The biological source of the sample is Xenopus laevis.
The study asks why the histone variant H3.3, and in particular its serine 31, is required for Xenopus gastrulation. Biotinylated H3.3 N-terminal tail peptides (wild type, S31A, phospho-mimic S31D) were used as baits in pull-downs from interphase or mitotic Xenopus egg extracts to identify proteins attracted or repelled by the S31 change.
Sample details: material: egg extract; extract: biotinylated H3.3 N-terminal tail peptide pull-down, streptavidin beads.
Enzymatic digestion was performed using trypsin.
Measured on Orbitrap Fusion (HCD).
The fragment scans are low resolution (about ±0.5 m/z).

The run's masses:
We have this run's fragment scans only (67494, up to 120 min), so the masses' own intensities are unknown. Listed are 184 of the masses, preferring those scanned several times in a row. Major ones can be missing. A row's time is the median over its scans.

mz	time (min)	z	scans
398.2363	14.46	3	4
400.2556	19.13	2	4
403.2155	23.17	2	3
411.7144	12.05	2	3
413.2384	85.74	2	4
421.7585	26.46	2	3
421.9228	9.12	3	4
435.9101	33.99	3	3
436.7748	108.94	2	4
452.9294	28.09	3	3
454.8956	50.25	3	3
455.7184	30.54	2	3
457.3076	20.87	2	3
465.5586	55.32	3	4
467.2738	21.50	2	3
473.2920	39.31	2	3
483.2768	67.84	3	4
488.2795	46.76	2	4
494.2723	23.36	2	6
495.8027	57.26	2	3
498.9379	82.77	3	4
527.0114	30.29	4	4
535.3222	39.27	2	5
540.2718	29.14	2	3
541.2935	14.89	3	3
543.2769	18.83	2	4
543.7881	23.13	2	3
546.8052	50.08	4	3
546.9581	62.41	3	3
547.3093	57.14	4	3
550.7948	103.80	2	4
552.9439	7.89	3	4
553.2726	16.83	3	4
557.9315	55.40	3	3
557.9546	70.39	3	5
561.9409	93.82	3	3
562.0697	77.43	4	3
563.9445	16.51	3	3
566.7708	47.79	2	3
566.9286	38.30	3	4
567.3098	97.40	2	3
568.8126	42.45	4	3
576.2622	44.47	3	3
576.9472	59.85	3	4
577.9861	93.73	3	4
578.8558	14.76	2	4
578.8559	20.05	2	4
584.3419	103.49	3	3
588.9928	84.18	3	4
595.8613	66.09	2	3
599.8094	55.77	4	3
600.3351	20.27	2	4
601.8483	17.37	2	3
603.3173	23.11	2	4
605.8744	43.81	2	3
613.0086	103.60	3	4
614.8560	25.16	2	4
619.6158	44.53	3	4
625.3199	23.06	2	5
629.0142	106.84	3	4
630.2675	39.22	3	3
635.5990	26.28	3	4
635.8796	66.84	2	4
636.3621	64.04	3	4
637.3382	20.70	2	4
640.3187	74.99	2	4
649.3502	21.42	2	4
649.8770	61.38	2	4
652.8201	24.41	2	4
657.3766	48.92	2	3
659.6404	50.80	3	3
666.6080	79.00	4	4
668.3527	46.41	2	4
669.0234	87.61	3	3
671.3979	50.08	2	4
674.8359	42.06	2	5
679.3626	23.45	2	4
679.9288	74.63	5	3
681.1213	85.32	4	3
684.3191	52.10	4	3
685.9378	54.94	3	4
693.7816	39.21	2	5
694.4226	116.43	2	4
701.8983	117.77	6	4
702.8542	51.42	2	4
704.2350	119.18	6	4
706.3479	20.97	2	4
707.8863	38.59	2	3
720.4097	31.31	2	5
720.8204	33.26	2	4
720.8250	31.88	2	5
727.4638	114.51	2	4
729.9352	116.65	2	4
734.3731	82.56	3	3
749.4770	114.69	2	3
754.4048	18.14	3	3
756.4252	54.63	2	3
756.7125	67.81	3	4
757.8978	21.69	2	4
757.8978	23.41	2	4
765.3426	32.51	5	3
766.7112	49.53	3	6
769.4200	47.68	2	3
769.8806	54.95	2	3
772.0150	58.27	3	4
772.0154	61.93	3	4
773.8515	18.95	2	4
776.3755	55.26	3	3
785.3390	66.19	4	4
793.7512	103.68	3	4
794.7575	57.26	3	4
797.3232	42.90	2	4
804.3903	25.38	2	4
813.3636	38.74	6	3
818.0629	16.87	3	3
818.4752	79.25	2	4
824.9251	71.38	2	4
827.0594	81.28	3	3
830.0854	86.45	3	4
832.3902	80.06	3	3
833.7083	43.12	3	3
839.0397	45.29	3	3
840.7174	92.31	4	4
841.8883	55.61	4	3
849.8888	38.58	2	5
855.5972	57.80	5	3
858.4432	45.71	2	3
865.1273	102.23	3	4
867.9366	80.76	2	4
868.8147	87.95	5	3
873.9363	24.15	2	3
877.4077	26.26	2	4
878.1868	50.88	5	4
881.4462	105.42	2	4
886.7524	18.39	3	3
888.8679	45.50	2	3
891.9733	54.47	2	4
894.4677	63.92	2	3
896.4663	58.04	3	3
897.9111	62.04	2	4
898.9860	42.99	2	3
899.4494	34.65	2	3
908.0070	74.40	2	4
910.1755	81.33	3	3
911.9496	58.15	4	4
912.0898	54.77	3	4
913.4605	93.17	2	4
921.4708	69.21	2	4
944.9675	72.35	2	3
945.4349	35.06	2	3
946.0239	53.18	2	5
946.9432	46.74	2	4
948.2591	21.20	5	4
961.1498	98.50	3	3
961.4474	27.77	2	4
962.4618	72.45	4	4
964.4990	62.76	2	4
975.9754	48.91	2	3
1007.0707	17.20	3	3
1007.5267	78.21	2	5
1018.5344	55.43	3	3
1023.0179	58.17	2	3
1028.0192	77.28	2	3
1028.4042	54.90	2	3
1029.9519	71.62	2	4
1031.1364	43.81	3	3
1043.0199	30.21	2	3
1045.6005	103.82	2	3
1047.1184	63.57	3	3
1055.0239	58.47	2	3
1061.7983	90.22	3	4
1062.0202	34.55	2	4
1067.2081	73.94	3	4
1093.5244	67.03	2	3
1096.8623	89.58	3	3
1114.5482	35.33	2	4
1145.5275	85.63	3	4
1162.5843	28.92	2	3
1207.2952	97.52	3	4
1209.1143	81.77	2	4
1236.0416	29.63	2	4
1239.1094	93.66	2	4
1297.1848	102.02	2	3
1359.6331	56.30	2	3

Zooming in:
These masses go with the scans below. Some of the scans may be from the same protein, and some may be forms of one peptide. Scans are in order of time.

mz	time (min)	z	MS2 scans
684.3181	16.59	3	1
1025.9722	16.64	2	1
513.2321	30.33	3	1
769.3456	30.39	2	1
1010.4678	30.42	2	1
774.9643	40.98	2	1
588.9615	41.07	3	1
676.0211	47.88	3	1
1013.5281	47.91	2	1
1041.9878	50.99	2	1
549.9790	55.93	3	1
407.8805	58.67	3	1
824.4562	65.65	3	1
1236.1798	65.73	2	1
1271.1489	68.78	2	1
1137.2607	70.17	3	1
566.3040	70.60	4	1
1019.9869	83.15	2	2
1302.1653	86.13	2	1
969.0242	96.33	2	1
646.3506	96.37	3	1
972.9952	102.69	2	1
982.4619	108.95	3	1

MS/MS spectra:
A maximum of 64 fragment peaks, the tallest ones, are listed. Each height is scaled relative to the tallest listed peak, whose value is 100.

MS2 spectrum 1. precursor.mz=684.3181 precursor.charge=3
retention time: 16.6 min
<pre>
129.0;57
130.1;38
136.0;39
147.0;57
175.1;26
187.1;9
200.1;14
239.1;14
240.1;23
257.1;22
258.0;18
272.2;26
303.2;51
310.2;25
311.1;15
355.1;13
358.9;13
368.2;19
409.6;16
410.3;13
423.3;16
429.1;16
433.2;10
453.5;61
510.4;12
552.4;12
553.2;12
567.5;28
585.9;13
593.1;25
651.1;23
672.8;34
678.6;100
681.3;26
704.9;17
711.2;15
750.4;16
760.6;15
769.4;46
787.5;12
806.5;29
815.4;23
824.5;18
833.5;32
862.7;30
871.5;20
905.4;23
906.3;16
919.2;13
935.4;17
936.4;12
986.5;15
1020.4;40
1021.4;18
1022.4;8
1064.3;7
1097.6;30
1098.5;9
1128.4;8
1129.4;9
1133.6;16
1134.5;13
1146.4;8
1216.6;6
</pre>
Peptide: EGAQKEGSMLDSHEELYK
Est. probability: 0.99
Peak identities: {"y1-H2O": 129.0, "Y immonium": 136.0, "y1": 147.0, "b2": 187.1, "b3-H2O": 240.1, "y2": 310.2, "b4-H2O": 368.2, "y3": 423.3, "y7^2": 453.5, "y4": 552.4, "y9^2": 567.5, "p-H2O^3": 678.6, "y5": 681.3, "y12^2": 704.9, "b14^2": 750.4, "y13^2": 769.4, "b8": 787.5, "y14-H2O^2": 824.5, "y14^2": 833.5, "b16^2": 871.5, "y7": 905.4, "y7 13C": 906.3, "y8": 1020.4, "y8 13C": 1021.4, "b11-H2O": 1128.4, "y9": 1133.6, "y9 13C": 1134.5, "b11": 1146.4, "b12-NH3": 1216.6}

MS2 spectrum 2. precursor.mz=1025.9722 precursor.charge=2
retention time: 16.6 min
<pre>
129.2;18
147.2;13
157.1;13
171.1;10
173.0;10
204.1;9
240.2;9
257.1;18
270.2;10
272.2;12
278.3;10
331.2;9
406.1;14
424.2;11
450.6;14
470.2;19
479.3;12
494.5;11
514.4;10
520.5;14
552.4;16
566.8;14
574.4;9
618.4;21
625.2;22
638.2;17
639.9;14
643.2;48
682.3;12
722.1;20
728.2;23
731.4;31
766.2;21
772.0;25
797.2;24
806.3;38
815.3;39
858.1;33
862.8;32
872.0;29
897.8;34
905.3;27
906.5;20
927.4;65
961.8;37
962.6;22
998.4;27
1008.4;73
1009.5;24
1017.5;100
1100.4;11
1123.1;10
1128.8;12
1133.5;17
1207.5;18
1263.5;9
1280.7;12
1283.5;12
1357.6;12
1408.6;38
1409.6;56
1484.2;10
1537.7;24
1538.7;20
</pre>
Same neutral mass as scan 1, in a different charge state and at about the same time. The peaks in common include that scan's y1, y4, y7 and y9.
Peptide: EGAQKEGSMLDSHEELYK
Est. probability: 0.99
Peak identities: {"y1-H2O": 129.2, "y1": 147.2, "b3-H2O": 240.2, "b5": 514.4, "y4": 552.4, "b6-H2O": 625.2, "b6": 643.2, "b7-H2O": 682.3, "b15^2": 815.3, "y15^2": 897.8, "y7": 905.3, "y7 13C": 906.5, "y17^2": 961.8, "y9": 1133.5, "y12": 1408.6, "y13": 1537.7, "y13 13C": 1538.7}

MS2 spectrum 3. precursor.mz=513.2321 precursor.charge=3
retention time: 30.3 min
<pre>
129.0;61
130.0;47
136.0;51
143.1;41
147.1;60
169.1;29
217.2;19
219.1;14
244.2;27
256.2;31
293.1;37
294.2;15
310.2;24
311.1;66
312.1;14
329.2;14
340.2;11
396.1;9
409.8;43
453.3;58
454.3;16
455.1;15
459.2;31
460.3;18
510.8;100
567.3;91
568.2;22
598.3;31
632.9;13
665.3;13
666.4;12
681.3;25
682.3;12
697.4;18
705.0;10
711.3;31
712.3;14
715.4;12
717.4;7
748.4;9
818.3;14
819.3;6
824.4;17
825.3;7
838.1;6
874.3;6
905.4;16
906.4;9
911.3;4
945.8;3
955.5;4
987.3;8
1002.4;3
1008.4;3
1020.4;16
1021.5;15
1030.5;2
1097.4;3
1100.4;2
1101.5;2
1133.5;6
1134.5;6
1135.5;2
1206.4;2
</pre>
Relative to scan 2, the neutral mass is about 513.26 Da lighter. Shared peaks include that scan's y1, y7 and y9. Moved by the same mass, divided by the ion's charge: that scan's y17^2 to 705.0 (y12^2 here).
Peptide: EGSMLDSHEELYK
Est. probability: 0.99
Peak identities: {"y1-H2O": 129.0, "Y immonium": 136.0, "y1": 147.1, "b2-H2O": 169.1, "y2": 310.2, "y6^2": 409.8, "y7^2": 453.3, "y8^2": 510.8, "y9^2": 567.3, "y10^2": 632.9, "y5": 681.3, "y5 13C": 682.3, "y12^2": 705.0, "y6": 818.3, "y6 13C": 819.3, "y7": 905.4, "y7 13C": 906.4, "y8-H2O": 1002.4, "y8": 1020.4, "b10-H2O": 1097.4, "y9": 1133.5}

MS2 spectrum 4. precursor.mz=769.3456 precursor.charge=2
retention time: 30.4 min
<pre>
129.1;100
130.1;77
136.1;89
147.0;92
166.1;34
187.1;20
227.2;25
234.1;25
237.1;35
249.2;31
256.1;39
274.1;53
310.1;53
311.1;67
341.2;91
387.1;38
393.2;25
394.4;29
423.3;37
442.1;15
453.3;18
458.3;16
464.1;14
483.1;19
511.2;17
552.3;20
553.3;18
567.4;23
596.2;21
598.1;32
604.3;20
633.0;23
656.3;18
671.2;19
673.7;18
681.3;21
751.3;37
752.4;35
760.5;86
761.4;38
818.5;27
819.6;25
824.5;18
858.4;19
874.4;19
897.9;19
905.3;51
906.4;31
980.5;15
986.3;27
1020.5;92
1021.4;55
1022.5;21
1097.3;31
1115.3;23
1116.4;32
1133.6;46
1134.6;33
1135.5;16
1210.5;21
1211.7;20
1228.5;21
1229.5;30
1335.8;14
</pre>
The same neutral mass as scan 3, at another charge and at about the same time. The peaks in common include scan 3's y5, y6, y7, y7^2, y8, y9, y9^2 and y10^2.
Peptide: EGSMLDSHEELYK
Est. probability: 0.99
Peak identities: {"y1-H2O": 129.1, "Y immonium": 136.1, "y1": 147.0, "b2": 187.1, "b3-H2O": 256.1, "b3": 274.1, "y2": 310.1, "b4-H2O": 387.1, "y3": 423.3, "y7^2": 453.3, "y4": 552.3, "y9^2": 567.4, "y10^2": 633.0, "y5": 681.3, "p-H2O^2": 760.5, "y6": 818.5, "y7": 905.3, "y7 13C": 906.4, "b9": 986.3, "y8": 1020.5, "y8 13C": 1021.4, "b10-H2O": 1097.3, "b10": 1115.3, "y9": 1133.6, "y9 13C": 1134.6, "b11-H2O": 1210.5, "b11-H2O 13C": 1211.7, "b11": 1228.5}

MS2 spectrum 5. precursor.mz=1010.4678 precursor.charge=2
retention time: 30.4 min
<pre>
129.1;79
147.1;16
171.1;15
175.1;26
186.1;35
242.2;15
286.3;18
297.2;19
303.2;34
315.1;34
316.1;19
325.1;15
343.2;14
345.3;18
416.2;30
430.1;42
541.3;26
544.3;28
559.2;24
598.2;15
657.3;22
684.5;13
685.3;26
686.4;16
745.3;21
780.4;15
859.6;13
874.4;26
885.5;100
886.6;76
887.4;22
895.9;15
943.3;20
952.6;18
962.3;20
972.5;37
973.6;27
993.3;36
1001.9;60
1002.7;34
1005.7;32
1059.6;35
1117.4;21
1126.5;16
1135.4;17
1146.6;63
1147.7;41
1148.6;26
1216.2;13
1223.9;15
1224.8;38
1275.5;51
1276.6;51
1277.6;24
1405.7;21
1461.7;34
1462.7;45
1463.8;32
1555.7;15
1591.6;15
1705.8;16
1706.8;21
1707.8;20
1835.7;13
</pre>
Peptide: GKEDEGEESSSPMLQIQR
Est. probability: 0.99
Peak identities: {"y1": 175.1, "b2": 186.1, "b3-H2O": 297.2, "y2": 303.2, "b3": 315.1, "y3": 416.2, "b4": 430.1, "b5-H2O": 541.3, "y4": 544.3, "b5": 559.2, "b6-H2O": 598.2, "y5": 657.3, "b7": 745.3, "b16^2": 859.6, "b8": 874.4, "y7": 885.5, "b9-H2O": 943.3, "y8": 972.5, "y8 13C": 973.6, "p-H2O^2": 1001.9, "y9": 1059.6, "b11-H2O": 1117.4, "b11": 1135.4, "y10": 1146.6, "y10 13C": 1147.7, "y11": 1275.5, "y11 13C": 1276.6, "y13": 1461.7, "y15": 1705.8}

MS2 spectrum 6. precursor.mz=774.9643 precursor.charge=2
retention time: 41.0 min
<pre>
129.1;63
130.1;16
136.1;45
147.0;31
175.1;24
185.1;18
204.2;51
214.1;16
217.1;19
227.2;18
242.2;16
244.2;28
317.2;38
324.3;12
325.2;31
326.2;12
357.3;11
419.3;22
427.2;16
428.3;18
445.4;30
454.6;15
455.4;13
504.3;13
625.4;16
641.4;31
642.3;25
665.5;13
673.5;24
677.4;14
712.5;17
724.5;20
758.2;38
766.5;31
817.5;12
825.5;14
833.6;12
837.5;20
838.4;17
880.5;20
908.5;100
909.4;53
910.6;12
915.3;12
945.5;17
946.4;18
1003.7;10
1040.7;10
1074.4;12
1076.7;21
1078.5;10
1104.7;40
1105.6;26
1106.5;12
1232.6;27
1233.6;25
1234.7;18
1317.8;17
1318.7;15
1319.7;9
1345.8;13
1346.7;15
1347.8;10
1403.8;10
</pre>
Peptide: RTPNGVVLAPVQLGK
Est. probability: 0.99
Peak identities: {"a1": 129.1, "y1": 147.0, "y2": 204.2, "y3": 317.2, "b8^2": 419.3, "y4-H2O": 427.2, "y4-NH3": 428.3, "y4": 445.4, "b6": 625.4, "y6": 641.4, "b13^2": 673.5, "y7": 712.5, "b7": 724.5, "y8": 825.5, "b8": 837.5, "a9": 880.5, "b9": 908.5, "b9 13C": 909.4, "a11": 1076.7, "b11": 1104.7, "b11 13C": 1105.6, "b12": 1232.6, "b12 13C": 1233.6, "a13": 1317.8, "b13": 1345.8}

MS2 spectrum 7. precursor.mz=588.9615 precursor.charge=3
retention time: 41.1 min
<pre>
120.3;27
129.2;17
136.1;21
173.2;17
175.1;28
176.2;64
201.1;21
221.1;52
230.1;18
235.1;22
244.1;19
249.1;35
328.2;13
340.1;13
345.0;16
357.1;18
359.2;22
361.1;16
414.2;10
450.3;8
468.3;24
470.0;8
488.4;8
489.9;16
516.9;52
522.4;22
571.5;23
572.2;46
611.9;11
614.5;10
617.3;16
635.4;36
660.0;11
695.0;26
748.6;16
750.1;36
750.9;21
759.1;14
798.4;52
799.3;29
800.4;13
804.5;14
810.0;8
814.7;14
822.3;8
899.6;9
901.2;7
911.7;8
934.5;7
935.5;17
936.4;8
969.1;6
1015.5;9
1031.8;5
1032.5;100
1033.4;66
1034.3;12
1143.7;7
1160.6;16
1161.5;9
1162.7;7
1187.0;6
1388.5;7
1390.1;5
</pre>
Peptide: FTQDIQPHYIYSPR
Est. probability: 0.99
Peak identities: {"Y immonium": 136.1, "y1": 175.1, "a2": 221.1, "b2": 249.1, "y8^3": 345.0, "y3": 359.2, "y7^2": 468.3, "y8^2": 516.9, "y4": 522.4, "y5-H2O": 617.3, "y5": 635.4, "y11^2 or b11-H2O^2": 695.0, "y12-H2O^2": 750.1, "y12^2": 759.1, "y6": 798.4, "y6 13C": 799.3, "y7": 935.5, "y7 13C": 936.4, "y8-NH3": 1015.5, "y8": 1032.5, "y8 13C": 1033.4, "y9-NH3": 1143.7, "y9": 1160.6, "y9 13C": 1161.5}

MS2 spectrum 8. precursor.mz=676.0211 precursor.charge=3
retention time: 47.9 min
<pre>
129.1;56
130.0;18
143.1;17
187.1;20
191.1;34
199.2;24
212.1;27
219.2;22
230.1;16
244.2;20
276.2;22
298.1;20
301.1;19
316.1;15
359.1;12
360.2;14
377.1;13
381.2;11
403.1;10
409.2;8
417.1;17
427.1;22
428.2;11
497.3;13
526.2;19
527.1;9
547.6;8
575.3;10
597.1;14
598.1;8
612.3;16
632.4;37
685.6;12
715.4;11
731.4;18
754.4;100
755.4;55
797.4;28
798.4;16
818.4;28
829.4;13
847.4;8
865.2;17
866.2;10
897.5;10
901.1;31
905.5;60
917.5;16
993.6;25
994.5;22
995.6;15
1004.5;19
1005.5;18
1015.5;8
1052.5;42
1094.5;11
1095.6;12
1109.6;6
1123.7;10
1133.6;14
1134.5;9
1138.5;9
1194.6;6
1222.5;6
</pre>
Peptide: EGEEVIFKTPVSITDHPK
Est. probability: 0.99
Peak identities: {"y1-H2O": 129.1, "b2": 187.1, "y3^2": 191.1, "y2": 244.2, "b3-H2O": 298.1, "b3": 316.1, "y3": 381.2, "a4": 417.1, "b4-H2O": 427.1, "y9^2": 497.3, "b5-H2O": 526.2, "y5": 597.1, "y11^2": 612.3, "y12^2": 685.6, "b13^2": 715.4, "y7": 797.4, "y7 13C": 798.4, "y9": 993.6, "b9-H2O": 1015.5, "y10": 1094.5, "y11": 1222.5}

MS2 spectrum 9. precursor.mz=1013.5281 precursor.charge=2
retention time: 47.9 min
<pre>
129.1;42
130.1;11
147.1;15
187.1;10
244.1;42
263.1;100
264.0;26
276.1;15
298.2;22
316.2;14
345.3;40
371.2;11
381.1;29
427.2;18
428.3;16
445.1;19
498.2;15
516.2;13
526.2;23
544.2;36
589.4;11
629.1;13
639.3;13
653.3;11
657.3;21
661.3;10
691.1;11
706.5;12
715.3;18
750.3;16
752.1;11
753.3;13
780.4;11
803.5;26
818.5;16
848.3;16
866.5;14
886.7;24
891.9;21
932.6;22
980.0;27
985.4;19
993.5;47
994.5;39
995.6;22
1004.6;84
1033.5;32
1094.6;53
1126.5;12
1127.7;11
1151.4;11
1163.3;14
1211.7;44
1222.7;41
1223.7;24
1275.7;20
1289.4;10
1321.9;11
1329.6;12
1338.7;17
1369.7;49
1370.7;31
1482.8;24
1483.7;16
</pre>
Same neutral mass as scan 8, in a different charge state and at about the same time. The peaks in common include that scan's b2, b3, y2, y3, y9, y10 and y11.
Peptide: EGEEVIFKTPVSITDHPK
Est. probability: 0.99
Peak identities: {"y1-H2O": 129.1, "y1": 147.1, "b2": 187.1, "y2": 244.1, "b3-H2O": 298.2, "b3": 316.2, "y3": 381.1, "b4-H2O": 427.2, "b4": 445.1, "a5": 516.2, "b5-H2O": 526.2, "b5": 544.2, "b6-H2O": 639.3, "b6": 657.3, "y7-NH3": 780.4, "b16^2": 891.9, "y9": 993.5, "p-H2O^2": 1004.6, "b9": 1033.5, "y10": 1094.6, "b11-H2O": 1211.7, "y11": 1222.7, "y11 13C": 1223.7, "y12": 1369.7, "y12 13C": 1370.7, "y13": 1482.8, "y13 13C": 1483.7}

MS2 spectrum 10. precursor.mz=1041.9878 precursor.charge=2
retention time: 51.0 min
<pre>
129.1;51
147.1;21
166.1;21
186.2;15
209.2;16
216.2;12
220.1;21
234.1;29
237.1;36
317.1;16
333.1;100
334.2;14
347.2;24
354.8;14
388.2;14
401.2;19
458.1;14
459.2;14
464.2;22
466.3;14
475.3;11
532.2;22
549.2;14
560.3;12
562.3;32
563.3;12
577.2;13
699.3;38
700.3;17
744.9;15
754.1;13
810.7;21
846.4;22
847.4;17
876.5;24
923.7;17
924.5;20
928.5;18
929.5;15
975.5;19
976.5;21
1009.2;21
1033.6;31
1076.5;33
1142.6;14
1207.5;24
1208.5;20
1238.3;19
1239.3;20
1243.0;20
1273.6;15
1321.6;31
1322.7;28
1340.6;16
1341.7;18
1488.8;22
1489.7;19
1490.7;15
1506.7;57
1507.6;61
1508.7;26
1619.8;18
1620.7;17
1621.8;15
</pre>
Peptide: FGQMLGQNMTEFHSQISK
Est. probability: 0.99
Peak identities: {"y1-H2O": 129.1, "y1": 147.1, "y2-H2O": 216.2, "y2": 234.1, "b3": 333.1, "y3": 347.2, "b4": 464.2, "y4": 475.3, "a5": 549.2, "b5-NH3": 560.3, "y5": 562.3, "y5 13C": 563.3, "b5": 577.2, "y6": 699.3, "y6 13C": 700.3, "y13^2": 754.1, "y7": 846.4, "b8": 876.5, "y8": 975.5, "y9": 1076.5, "y10": 1207.5, "y10 13C": 1208.5, "y11": 1321.6, "y11 13C": 1322.7, "y13": 1506.7, "y13 13C": 1507.6, "y14": 1619.8, "y14 13C": 1620.7}

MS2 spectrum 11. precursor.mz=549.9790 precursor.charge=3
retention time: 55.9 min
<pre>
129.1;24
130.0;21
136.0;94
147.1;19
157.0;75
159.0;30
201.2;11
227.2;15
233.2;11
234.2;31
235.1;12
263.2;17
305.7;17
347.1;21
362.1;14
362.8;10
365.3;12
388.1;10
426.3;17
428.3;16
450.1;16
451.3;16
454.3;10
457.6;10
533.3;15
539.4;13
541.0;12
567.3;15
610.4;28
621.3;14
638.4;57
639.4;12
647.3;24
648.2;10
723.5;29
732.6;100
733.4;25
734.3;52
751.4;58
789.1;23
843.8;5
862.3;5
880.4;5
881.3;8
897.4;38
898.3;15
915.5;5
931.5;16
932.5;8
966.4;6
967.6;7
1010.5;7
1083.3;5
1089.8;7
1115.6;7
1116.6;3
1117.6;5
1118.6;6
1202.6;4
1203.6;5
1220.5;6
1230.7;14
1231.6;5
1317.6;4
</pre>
Peptide: ALSRPILYSNWLSK
Est. probability: 0.99
Peak identities: {"y1-H2O": 129.1, "Y immonium": 136.0, "y1": 147.1, "a2": 157.0, "W immonium": 159.0, "y2": 234.2, "b5^2": 263.2, "y3": 347.1, "b4": 428.3, "b8^2": 457.6, "y4": 533.3, "b6-NH3": 621.3, "b6": 638.4, "b6 13C": 639.4, "y5": 647.3, "y5 13C": 648.2, "y12^2": 732.6, "y6": 734.3, "b7 or b13^2": 751.4, "y13^2": 789.1, "y7-NH3": 880.4, "y7": 897.4, "y7 13C": 898.3, "y8": 1010.5, "b10": 1115.6, "b10 13C": 1116.6, "y10-H2O": 1202.6, "y10-NH3": 1203.6, "y10": 1220.5}

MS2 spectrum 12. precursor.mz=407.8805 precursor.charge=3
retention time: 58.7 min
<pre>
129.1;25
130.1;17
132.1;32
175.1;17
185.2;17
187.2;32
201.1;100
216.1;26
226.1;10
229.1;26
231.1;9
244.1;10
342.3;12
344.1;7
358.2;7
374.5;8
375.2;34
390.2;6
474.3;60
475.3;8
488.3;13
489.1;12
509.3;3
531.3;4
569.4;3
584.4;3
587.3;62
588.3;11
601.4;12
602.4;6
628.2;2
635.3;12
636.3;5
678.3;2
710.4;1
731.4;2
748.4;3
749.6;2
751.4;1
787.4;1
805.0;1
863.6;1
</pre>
Peptide: GWDDLFNKVK
Est. probability: 0.95
Peak identities: {"y1-H2O": 129.1, "a2": 216.1, "b2-H2O": 226.1, "y2-NH3": 229.1, "b2": 244.1, "y3": 374.5, "y6^2": 375.2, "b4": 474.3, "b4 13C": 475.3, "y4": 488.3, "b5-H2O": 569.4, "b5": 587.3, "b5 13C": 588.3, "y5": 635.3, "y5 13C": 636.3, "y6": 748.4, "y7": 863.6}

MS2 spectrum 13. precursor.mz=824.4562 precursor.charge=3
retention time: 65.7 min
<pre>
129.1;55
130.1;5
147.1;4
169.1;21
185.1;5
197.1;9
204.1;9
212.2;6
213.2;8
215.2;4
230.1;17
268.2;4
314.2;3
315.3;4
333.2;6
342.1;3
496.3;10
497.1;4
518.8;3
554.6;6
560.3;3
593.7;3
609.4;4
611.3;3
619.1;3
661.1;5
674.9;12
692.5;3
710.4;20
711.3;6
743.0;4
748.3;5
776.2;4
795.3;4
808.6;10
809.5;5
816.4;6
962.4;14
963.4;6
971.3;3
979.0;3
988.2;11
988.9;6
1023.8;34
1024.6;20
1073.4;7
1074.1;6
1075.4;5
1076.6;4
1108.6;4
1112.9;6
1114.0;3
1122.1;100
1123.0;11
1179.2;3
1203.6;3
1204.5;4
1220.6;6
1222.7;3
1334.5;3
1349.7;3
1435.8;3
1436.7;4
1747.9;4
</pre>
Peptide: TKPVAGSLRPEEALQALTIYEGK
Est. probability: 0.99
Peak identities: {"y1-H2O": 129.1, "y1": 147.1, "y2": 204.1, "b2-H2O": 212.2, "b2-NH3": 213.2, "b2": 230.1, "y3-H2O": 315.3, "y3": 333.2, "y4": 496.3, "y4 13C": 497.1, "y5": 609.4, "y6-H2O": 692.5, "y6": 710.4, "y6 13C": 711.3, "y18^2": 988.2, "y19^2": 1023.8, "y20^2": 1073.4, "y21^2": 1122.1}

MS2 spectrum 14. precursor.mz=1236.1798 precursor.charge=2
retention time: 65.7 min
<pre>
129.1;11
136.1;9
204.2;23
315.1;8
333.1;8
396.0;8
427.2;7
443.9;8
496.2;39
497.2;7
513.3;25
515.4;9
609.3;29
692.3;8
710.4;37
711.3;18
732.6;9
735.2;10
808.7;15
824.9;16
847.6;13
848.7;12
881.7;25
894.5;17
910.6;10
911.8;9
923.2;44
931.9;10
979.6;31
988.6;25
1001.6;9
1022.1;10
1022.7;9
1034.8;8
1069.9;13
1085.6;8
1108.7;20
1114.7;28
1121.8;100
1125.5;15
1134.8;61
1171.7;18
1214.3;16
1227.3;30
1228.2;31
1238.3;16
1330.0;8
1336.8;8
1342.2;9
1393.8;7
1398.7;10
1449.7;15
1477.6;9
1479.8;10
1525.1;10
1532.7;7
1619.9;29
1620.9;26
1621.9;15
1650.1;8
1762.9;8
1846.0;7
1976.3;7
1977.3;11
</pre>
The same neutral mass as scan 13, at another charge and at about the same time. The peaks in common include that scan's y2, y3, y4, y5, y6 and y21^2.
Peptide: TKPVAGSLRPEEALQALTIYEGK
Est. probability: 0.99
Peak identities: {"y1-H2O": 129.1, "Y immonium": 136.1, "y2": 204.2, "y3-H2O": 315.1, "y3": 333.1, "y4": 496.2, "y5": 609.3, "y6-H2O": 692.3, "y6": 710.4, "y6 13C": 711.3, "b17^2": 881.7, "y8": 894.5, "b9": 910.6, "b18-H2O^2": 923.2, "a10": 979.6, "y21^2": 1121.8, "b21^2": 1134.8, "p-H2O^2": 1227.3, "b13": 1336.8, "b14": 1449.7, "b18-NH3": 1846.0, "b19": 1976.3}

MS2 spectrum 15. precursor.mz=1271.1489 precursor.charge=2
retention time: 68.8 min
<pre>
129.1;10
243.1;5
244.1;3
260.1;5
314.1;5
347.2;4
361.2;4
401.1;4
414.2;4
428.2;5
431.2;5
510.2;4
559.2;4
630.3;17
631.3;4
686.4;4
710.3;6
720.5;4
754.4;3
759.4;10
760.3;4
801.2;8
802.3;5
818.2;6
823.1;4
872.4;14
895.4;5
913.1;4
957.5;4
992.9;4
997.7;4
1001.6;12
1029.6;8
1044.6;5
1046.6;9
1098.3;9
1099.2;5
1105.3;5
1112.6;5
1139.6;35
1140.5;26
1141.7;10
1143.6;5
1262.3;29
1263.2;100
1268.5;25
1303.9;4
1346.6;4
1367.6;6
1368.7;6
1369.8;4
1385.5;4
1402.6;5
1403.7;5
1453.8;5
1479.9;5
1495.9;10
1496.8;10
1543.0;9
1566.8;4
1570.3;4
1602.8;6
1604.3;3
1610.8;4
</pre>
Peptide: QMSVKEDLDQVEPAVIEAQNAVK
Est. probability: 0.99
Peak identities: {"y1-H2O": 129.1, "b2-NH3": 243.1, "b2": 260.1, "b3": 347.2, "y4-NH3": 414.2, "b4-H2O": 428.2, "y4": 431.2, "y5": 559.2, "y6": 630.3, "y6 13C": 631.3, "b6-NH3": 686.4, "y7": 759.4, "y7 13C": 760.3, "b7-NH3": 801.2, "b7-NH3 13C": 802.3, "b7": 818.2, "y8": 872.4, "b9": 1046.6, "y20^2": 1098.3, "y11": 1139.6, "y11 13C": 1140.5, "p-H2O^2": 1262.3, "y12": 1268.5, "y13": 1367.6, "y13 13C": 1368.7, "b12-NH3": 1385.5, "b12": 1402.6, "b12 13C": 1403.7, "y14": 1495.9, "y14 13C": 1496.8, "y15": 1610.8}

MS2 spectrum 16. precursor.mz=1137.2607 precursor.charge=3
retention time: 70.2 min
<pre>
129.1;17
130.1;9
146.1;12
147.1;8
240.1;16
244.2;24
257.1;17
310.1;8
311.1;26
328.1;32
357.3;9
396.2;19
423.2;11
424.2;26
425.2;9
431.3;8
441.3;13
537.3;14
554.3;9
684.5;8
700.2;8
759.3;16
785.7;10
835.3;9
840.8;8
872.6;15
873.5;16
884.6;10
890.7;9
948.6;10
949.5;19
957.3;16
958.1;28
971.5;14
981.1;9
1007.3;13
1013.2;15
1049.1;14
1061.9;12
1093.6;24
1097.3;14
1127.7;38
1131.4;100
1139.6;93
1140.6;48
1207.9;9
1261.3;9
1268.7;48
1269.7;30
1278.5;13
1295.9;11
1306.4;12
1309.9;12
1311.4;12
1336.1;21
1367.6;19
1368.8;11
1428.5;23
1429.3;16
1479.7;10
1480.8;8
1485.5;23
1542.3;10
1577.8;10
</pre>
Peptide: QQAIIADKQMSVKEDLDQVEPAVIEAQNAVK selected as M+1
Est. probability: 0.50
Not ruled out: QQAIIADKQMSVKEDLDQ(deam)VEPAVIEAQNAVK - 0.30
The 1 Da shift has two readings: isotope or deamidation.
Peak identities (best match): {"y1-H2O or b2^2": 129.1, "y1": 147.1, "b2-NH3": 240.1, "b2": 257.1, "b3-H2O": 310.1, "b3-NH3": 311.1, "b3": 328.1, "b4-H2O": 423.2, "b4-NH3": 424.2, "b4-NH3 13C": 425.2, "y4": 431.3, "b4": 441.3, "b5-NH3": 537.3, "b5": 554.3, "y13^2": 684.5, "y7": 759.3, "y8": 872.6, "b17-H2O^2": 948.6, "y9": 971.5, "b10": 1127.7, "y11": 1139.6, "y11 13C": 1140.6, "y12": 1268.7, "y12 13C": 1269.7, "y13": 1367.6, "y13 13C": 1368.8, "y26^2": 1428.5}

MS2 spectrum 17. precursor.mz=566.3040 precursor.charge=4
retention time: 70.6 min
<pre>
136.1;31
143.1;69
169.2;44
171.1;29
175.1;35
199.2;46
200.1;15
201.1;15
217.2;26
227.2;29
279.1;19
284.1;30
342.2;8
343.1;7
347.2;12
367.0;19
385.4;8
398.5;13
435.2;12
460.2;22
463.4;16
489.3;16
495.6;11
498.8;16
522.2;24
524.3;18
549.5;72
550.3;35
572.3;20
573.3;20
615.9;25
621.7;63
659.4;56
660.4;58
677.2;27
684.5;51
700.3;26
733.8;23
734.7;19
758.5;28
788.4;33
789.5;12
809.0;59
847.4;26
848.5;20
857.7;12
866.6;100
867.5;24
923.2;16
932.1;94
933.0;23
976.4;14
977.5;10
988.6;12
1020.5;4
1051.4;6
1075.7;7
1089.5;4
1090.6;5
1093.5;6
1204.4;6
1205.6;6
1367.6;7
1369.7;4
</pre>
Peptide: LKGTIGEPVYDLEFQHFLR
Est. probability: 0.99
Peak identities: {"Y immonium": 136.1, "y1": 175.1, "b4^2": 201.1, "y3": 435.2, "y12^3": 522.2, "y4": 572.3, "y15^3": 621.7, "b17^3": 659.4, "y10^2": 684.5, "y5": 700.3, "y11^2": 733.8, "y6": 847.4, "y15^2": 932.1, "y7": 976.4, "y7 13C": 977.5, "y8": 1089.5, "y9": 1204.4, "y10": 1367.6}

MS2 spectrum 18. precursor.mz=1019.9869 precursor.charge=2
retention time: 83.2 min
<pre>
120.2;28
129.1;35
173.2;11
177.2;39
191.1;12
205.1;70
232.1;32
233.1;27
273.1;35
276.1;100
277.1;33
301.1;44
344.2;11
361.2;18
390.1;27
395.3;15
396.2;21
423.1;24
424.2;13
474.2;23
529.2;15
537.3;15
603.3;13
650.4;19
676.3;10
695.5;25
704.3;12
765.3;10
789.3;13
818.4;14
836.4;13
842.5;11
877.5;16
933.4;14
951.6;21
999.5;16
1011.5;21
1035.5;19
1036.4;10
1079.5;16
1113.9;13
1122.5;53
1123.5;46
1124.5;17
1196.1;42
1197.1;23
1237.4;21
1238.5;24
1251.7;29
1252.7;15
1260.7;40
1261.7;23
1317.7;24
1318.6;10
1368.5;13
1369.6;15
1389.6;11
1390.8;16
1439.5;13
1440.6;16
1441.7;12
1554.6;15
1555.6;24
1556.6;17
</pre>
Peptide: HYLDFINHYADLFNEK
Est. probability: 0.99
Peak identities: {"F immonium": 120.2, "y1-H2O": 129.1, "a2": 273.1, "y2": 276.1, "b2": 301.1, "y3": 390.1, "b3-H2O": 396.2, "b4": 529.2, "y4": 537.3, "y5": 650.4, "b5": 676.3, "b11^2": 695.5, "y6": 765.3, "b6": 789.3, "y7-H2O": 818.4, "y7": 836.4, "y15^2": 951.6, "y8": 999.5, "b11": 1389.6}

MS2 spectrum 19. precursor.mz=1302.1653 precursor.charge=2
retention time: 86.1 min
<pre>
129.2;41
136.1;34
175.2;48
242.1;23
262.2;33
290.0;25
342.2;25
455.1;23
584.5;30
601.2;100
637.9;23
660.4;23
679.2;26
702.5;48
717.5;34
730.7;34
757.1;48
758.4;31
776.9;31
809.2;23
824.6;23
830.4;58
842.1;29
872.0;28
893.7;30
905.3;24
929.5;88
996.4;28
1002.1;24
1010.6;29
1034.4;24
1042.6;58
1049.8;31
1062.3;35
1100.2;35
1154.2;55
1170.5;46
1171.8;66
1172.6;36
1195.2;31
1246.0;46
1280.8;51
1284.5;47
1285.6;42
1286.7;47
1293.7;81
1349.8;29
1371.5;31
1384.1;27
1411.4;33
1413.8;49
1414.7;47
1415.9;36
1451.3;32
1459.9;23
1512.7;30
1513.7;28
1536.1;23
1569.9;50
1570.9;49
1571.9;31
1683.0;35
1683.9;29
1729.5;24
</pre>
Peptide: FNYGFEYLGVQDKLVQTPLTDR
Est. probability: 0.99
Peak identities: {"Y immonium": 136.1, "y1": 175.2, "b2": 262.2, "y2": 290.0, "y5": 601.2, "y6": 702.5, "y13^2": 757.1, "b6": 758.4, "y7": 830.4, "y15^2": 842.1, "y8": 929.5, "b17^2": 1002.1, "b8": 1034.4, "y9": 1042.6, "y10": 1170.5, "y20^2": 1171.8, "y12": 1413.8, "y12 13C": 1414.7, "y13": 1512.7, "y13 13C": 1513.7, "y14": 1569.9, "y14 13C": 1570.9, "y15": 1683.0, "y15 13C": 1683.9}

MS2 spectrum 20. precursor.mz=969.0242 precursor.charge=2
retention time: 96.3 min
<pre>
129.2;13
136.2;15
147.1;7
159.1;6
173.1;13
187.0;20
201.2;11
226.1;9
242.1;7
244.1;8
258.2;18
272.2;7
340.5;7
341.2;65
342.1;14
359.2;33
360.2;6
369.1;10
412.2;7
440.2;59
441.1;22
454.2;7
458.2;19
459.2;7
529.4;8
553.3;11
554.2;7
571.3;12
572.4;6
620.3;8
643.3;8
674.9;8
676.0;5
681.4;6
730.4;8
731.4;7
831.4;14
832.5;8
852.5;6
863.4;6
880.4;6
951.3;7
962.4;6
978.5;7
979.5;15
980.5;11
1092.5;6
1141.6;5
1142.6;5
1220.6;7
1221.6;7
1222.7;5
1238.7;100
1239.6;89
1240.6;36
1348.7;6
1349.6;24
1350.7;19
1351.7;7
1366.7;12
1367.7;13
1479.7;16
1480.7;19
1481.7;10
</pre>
Peptide: DAATVLQPYFTSNGLVIK
Est. probability: 0.95
Peak identities: {"Y immonium": 136.2, "y1": 147.1, "a2": 159.1, "b2": 187.0, "y2-H2O": 242.1, "b3": 258.2, "b4-H2O or y3-H2O": 341.2, "b4 or y3": 359.2, "b5-H2O": 440.2, "b5-H2O 13C": 441.1, "y4-H2O": 454.2, "b5": 458.2, "b5 13C": 459.2, "y5": 529.4, "b6-H2O": 553.3, "b6": 571.3, "y6": 643.3, "y12-H2O^2": 674.9, "b7-H2O": 681.4, "y7": 730.4, "y8": 831.4, "y8 13C": 832.5, "y9": 978.5, "y10": 1141.6, "y11-H2O": 1220.6, "y11": 1238.7, "y11 13C": 1239.6, "y12-H2O": 1348.7, "y12-NH3": 1349.6, "y12-NH3 13C": 1350.7, "y12": 1366.7, "y12 13C": 1367.7, "y13": 1479.7, "y13 13C": 1480.7}

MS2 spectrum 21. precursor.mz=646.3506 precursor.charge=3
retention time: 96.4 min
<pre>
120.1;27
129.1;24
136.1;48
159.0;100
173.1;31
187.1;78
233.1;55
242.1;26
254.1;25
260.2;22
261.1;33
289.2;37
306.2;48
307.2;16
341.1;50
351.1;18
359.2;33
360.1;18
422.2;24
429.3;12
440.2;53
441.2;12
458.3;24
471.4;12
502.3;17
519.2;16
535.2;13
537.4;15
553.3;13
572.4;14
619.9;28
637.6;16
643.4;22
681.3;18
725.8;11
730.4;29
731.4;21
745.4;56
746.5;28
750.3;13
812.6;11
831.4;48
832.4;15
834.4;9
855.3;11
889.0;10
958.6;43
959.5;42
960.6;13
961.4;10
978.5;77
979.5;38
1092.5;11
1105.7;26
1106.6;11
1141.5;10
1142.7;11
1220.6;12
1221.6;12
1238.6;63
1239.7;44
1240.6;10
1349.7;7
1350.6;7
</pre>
The same neutral mass as scan 20, at another charge and at about the same time. The peaks in common include scan 20's b2, b5, y6, y7, y8, y9, y10 and y11.
Peptide: DAATVLQPYFTSNGLVIK
Est. probability: 0.99
Peak identities: {"F immonium": 120.1, "y1-H2O": 129.1, "Y immonium": 136.1, "a2": 159.0, "b2": 187.1, "y2-H2O": 242.1, "y2": 260.2, "b4-H2O": 341.1, "b4 or y3": 359.2, "b5-H2O": 440.2, "b5-H2O 13C": 441.2, "b5": 458.3, "b9-H2O^2": 471.4, "b6-H2O": 553.3, "y11^2": 619.9, "y6": 643.4, "b7-H2O": 681.3, "y7": 730.4, "y8": 831.4, "y8 13C": 832.4, "y9": 978.5, "y9 13C": 979.5, "y10": 1141.5, "y11-H2O": 1220.6, "y11": 1238.6, "y11 13C": 1239.7, "y12-NH3": 1349.7, "y12-NH3 13C": 1350.6}

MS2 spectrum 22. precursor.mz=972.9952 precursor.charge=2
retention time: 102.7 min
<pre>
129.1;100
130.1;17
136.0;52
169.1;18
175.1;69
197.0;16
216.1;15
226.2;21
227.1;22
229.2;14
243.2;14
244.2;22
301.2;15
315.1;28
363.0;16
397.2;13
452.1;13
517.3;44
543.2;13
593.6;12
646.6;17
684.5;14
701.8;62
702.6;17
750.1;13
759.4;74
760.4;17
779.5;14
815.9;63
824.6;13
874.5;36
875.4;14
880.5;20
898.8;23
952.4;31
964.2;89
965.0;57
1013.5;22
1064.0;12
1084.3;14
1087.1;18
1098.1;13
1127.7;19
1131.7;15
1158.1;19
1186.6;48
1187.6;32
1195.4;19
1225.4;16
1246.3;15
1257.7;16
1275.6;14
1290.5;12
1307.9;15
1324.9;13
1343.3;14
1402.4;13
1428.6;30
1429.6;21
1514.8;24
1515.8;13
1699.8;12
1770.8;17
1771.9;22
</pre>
Peptide: ANEVEQMIRDLEASIAR
Est. probability: 0.99
Peak identities: {"b2-NH3": 169.1, "y1": 175.1, "y2-NH3": 229.2, "b3": 315.1, "b4-NH3": 397.2, "y5": 517.3, "b5": 543.2, "y12^2": 701.8, "y7": 759.4, "y7 13C": 760.4, "y14^2": 815.9, "y8": 874.5, "y8 13C": 875.4, "y15^2": 880.5, "p-H2O^2": 964.2, "y9-NH3": 1013.5, "b10": 1186.6, "b10 13C": 1187.6, "y11-NH3": 1257.7, "b12": 1428.6, "b12 13C": 1429.6, "y13-NH3": 1514.8, "y13-NH3 13C": 1515.8, "b15": 1699.8, "b16": 1770.8, "b16 13C": 1771.9}

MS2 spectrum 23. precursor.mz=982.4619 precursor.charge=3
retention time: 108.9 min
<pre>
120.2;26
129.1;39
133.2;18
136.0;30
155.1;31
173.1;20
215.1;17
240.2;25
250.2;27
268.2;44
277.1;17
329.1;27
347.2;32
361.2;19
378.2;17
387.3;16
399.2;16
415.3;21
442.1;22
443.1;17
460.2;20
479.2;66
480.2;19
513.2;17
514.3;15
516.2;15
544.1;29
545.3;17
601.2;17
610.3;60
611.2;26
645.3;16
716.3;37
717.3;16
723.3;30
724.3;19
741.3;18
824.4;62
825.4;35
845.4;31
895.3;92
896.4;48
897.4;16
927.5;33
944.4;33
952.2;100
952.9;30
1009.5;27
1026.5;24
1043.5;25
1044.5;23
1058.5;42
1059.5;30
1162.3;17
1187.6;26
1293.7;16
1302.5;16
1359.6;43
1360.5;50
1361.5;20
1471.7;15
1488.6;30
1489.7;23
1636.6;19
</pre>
Peptide: MNTLLANGEVPGLFEGDEYATLMTQCK
Est. probability: 0.99
Peak identities: {"F immonium": 120.2, "y1-H2O": 129.1, "Y immonium": 136.0, "y4^2": 240.2, "y2": 250.2, "b3-H2O": 329.1, "b3": 347.2, "y3-NH3": 361.2, "y3": 378.2, "b4-H2O": 442.1, "b4": 460.2, "y4": 479.2, "y4 13C": 480.2, "y5": 610.3, "y5 13C": 611.2, "y6": 723.3, "b7-NH3": 741.3, "y7": 824.4, "y7 13C": 825.4, "y8": 895.3, "y8 13C": 896.4, "b9 or b18^2": 944.4, "y17^2": 952.2, "b10-NH3 or b19^2": 1026.5, "b10": 1043.5, "y9": 1058.5, "y9 13C": 1059.5, "y10": 1187.6, "b13-NH3": 1293.7, "y11": 1302.5, "y12": 1359.6, "y13": 1488.6, "y13 13C": 1489.7}

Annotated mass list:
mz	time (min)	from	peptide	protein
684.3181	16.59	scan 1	EGAQKEGSMLDSHEELYK	dync1h1.L
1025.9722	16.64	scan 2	EGAQKEGSMLDSHEELYK	dync1h1.L
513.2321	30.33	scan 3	EGSMLDSHEELYK	dync1h1.L
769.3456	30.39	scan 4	EGSMLDSHEELYK	dync1h1.L
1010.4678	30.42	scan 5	GKEDEGEESSSPMLQIQR	dync1h1.L
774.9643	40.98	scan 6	RTPNGVVLAPVQLGK	dync1h1.L
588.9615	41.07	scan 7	FTQDIQPHYIYSPR	dync1h1.L
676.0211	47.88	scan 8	EGEEVIFKTPVSITDHPK	dync1h1.L
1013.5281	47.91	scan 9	EGEEVIFKTPVSITDHPK	dync1h1.L
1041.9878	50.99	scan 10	FGQMLGQNMTEFHSQISK	dync1h1.L
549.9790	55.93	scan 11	ALSRPILYSNWLSK	dync1h1.L
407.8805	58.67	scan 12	GWDDLFNKVK	dync1h1.L
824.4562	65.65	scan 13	TKPVAGSLRPEEALQALTIYEGK	dync1h1.L
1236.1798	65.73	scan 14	TKPVAGSLRPEEALQALTIYEGK	dync1h1.L
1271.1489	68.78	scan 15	QMSVKEDLDQVEPAVIEAQNAVK	dync1h1.L
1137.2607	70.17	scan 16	QQAIIADKQMSVKEDLDQVEPAVIEAQNAVK selected as M+1 (only a guess)	dync1h1.L, if the peptide is right
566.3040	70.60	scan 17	LKGTIGEPVYDLEFQHFLR	dync1h1.L
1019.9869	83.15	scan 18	HYLDFINHYADLFNEK	dync1h1.L
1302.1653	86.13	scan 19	FNYGFEYLGVQDKLVQTPLTDR	dync1h1.L
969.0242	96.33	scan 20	DAATVLQPYFTSNGLVIK	dync1h1.L
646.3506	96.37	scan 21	DAATVLQPYFTSNGLVIK	dync1h1.L
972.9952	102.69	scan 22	ANEVEQMIRDLEASIAR	dync1h1.L
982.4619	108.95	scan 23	MNTLLANGEVPGLFEGDEYATLMTQCK	dync1h1.L

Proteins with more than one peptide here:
- Scans 1, 2, 3, 4, 5, 6, 7, 8, 9, 10, 11, 12, 13, 14, 15, 17, 18, 19, 20, 21, 22 and 23: 17 peptides of Cytoplasmic dynein 1 heavy chain 1 (dync1h1.L, A0A1L8F9X9). These scans cover residues 1130-1147, 1263-1285, 1488-1497, 1679-1696, 1866-1887, 2399-2434, 2642-2656, 2783-2796, 2865-2878, 3007-3051, 3174-3189, 3274-3296, 3429-3445 and 3891-3909 of its 4645 residues. Scan 16 may belong here too.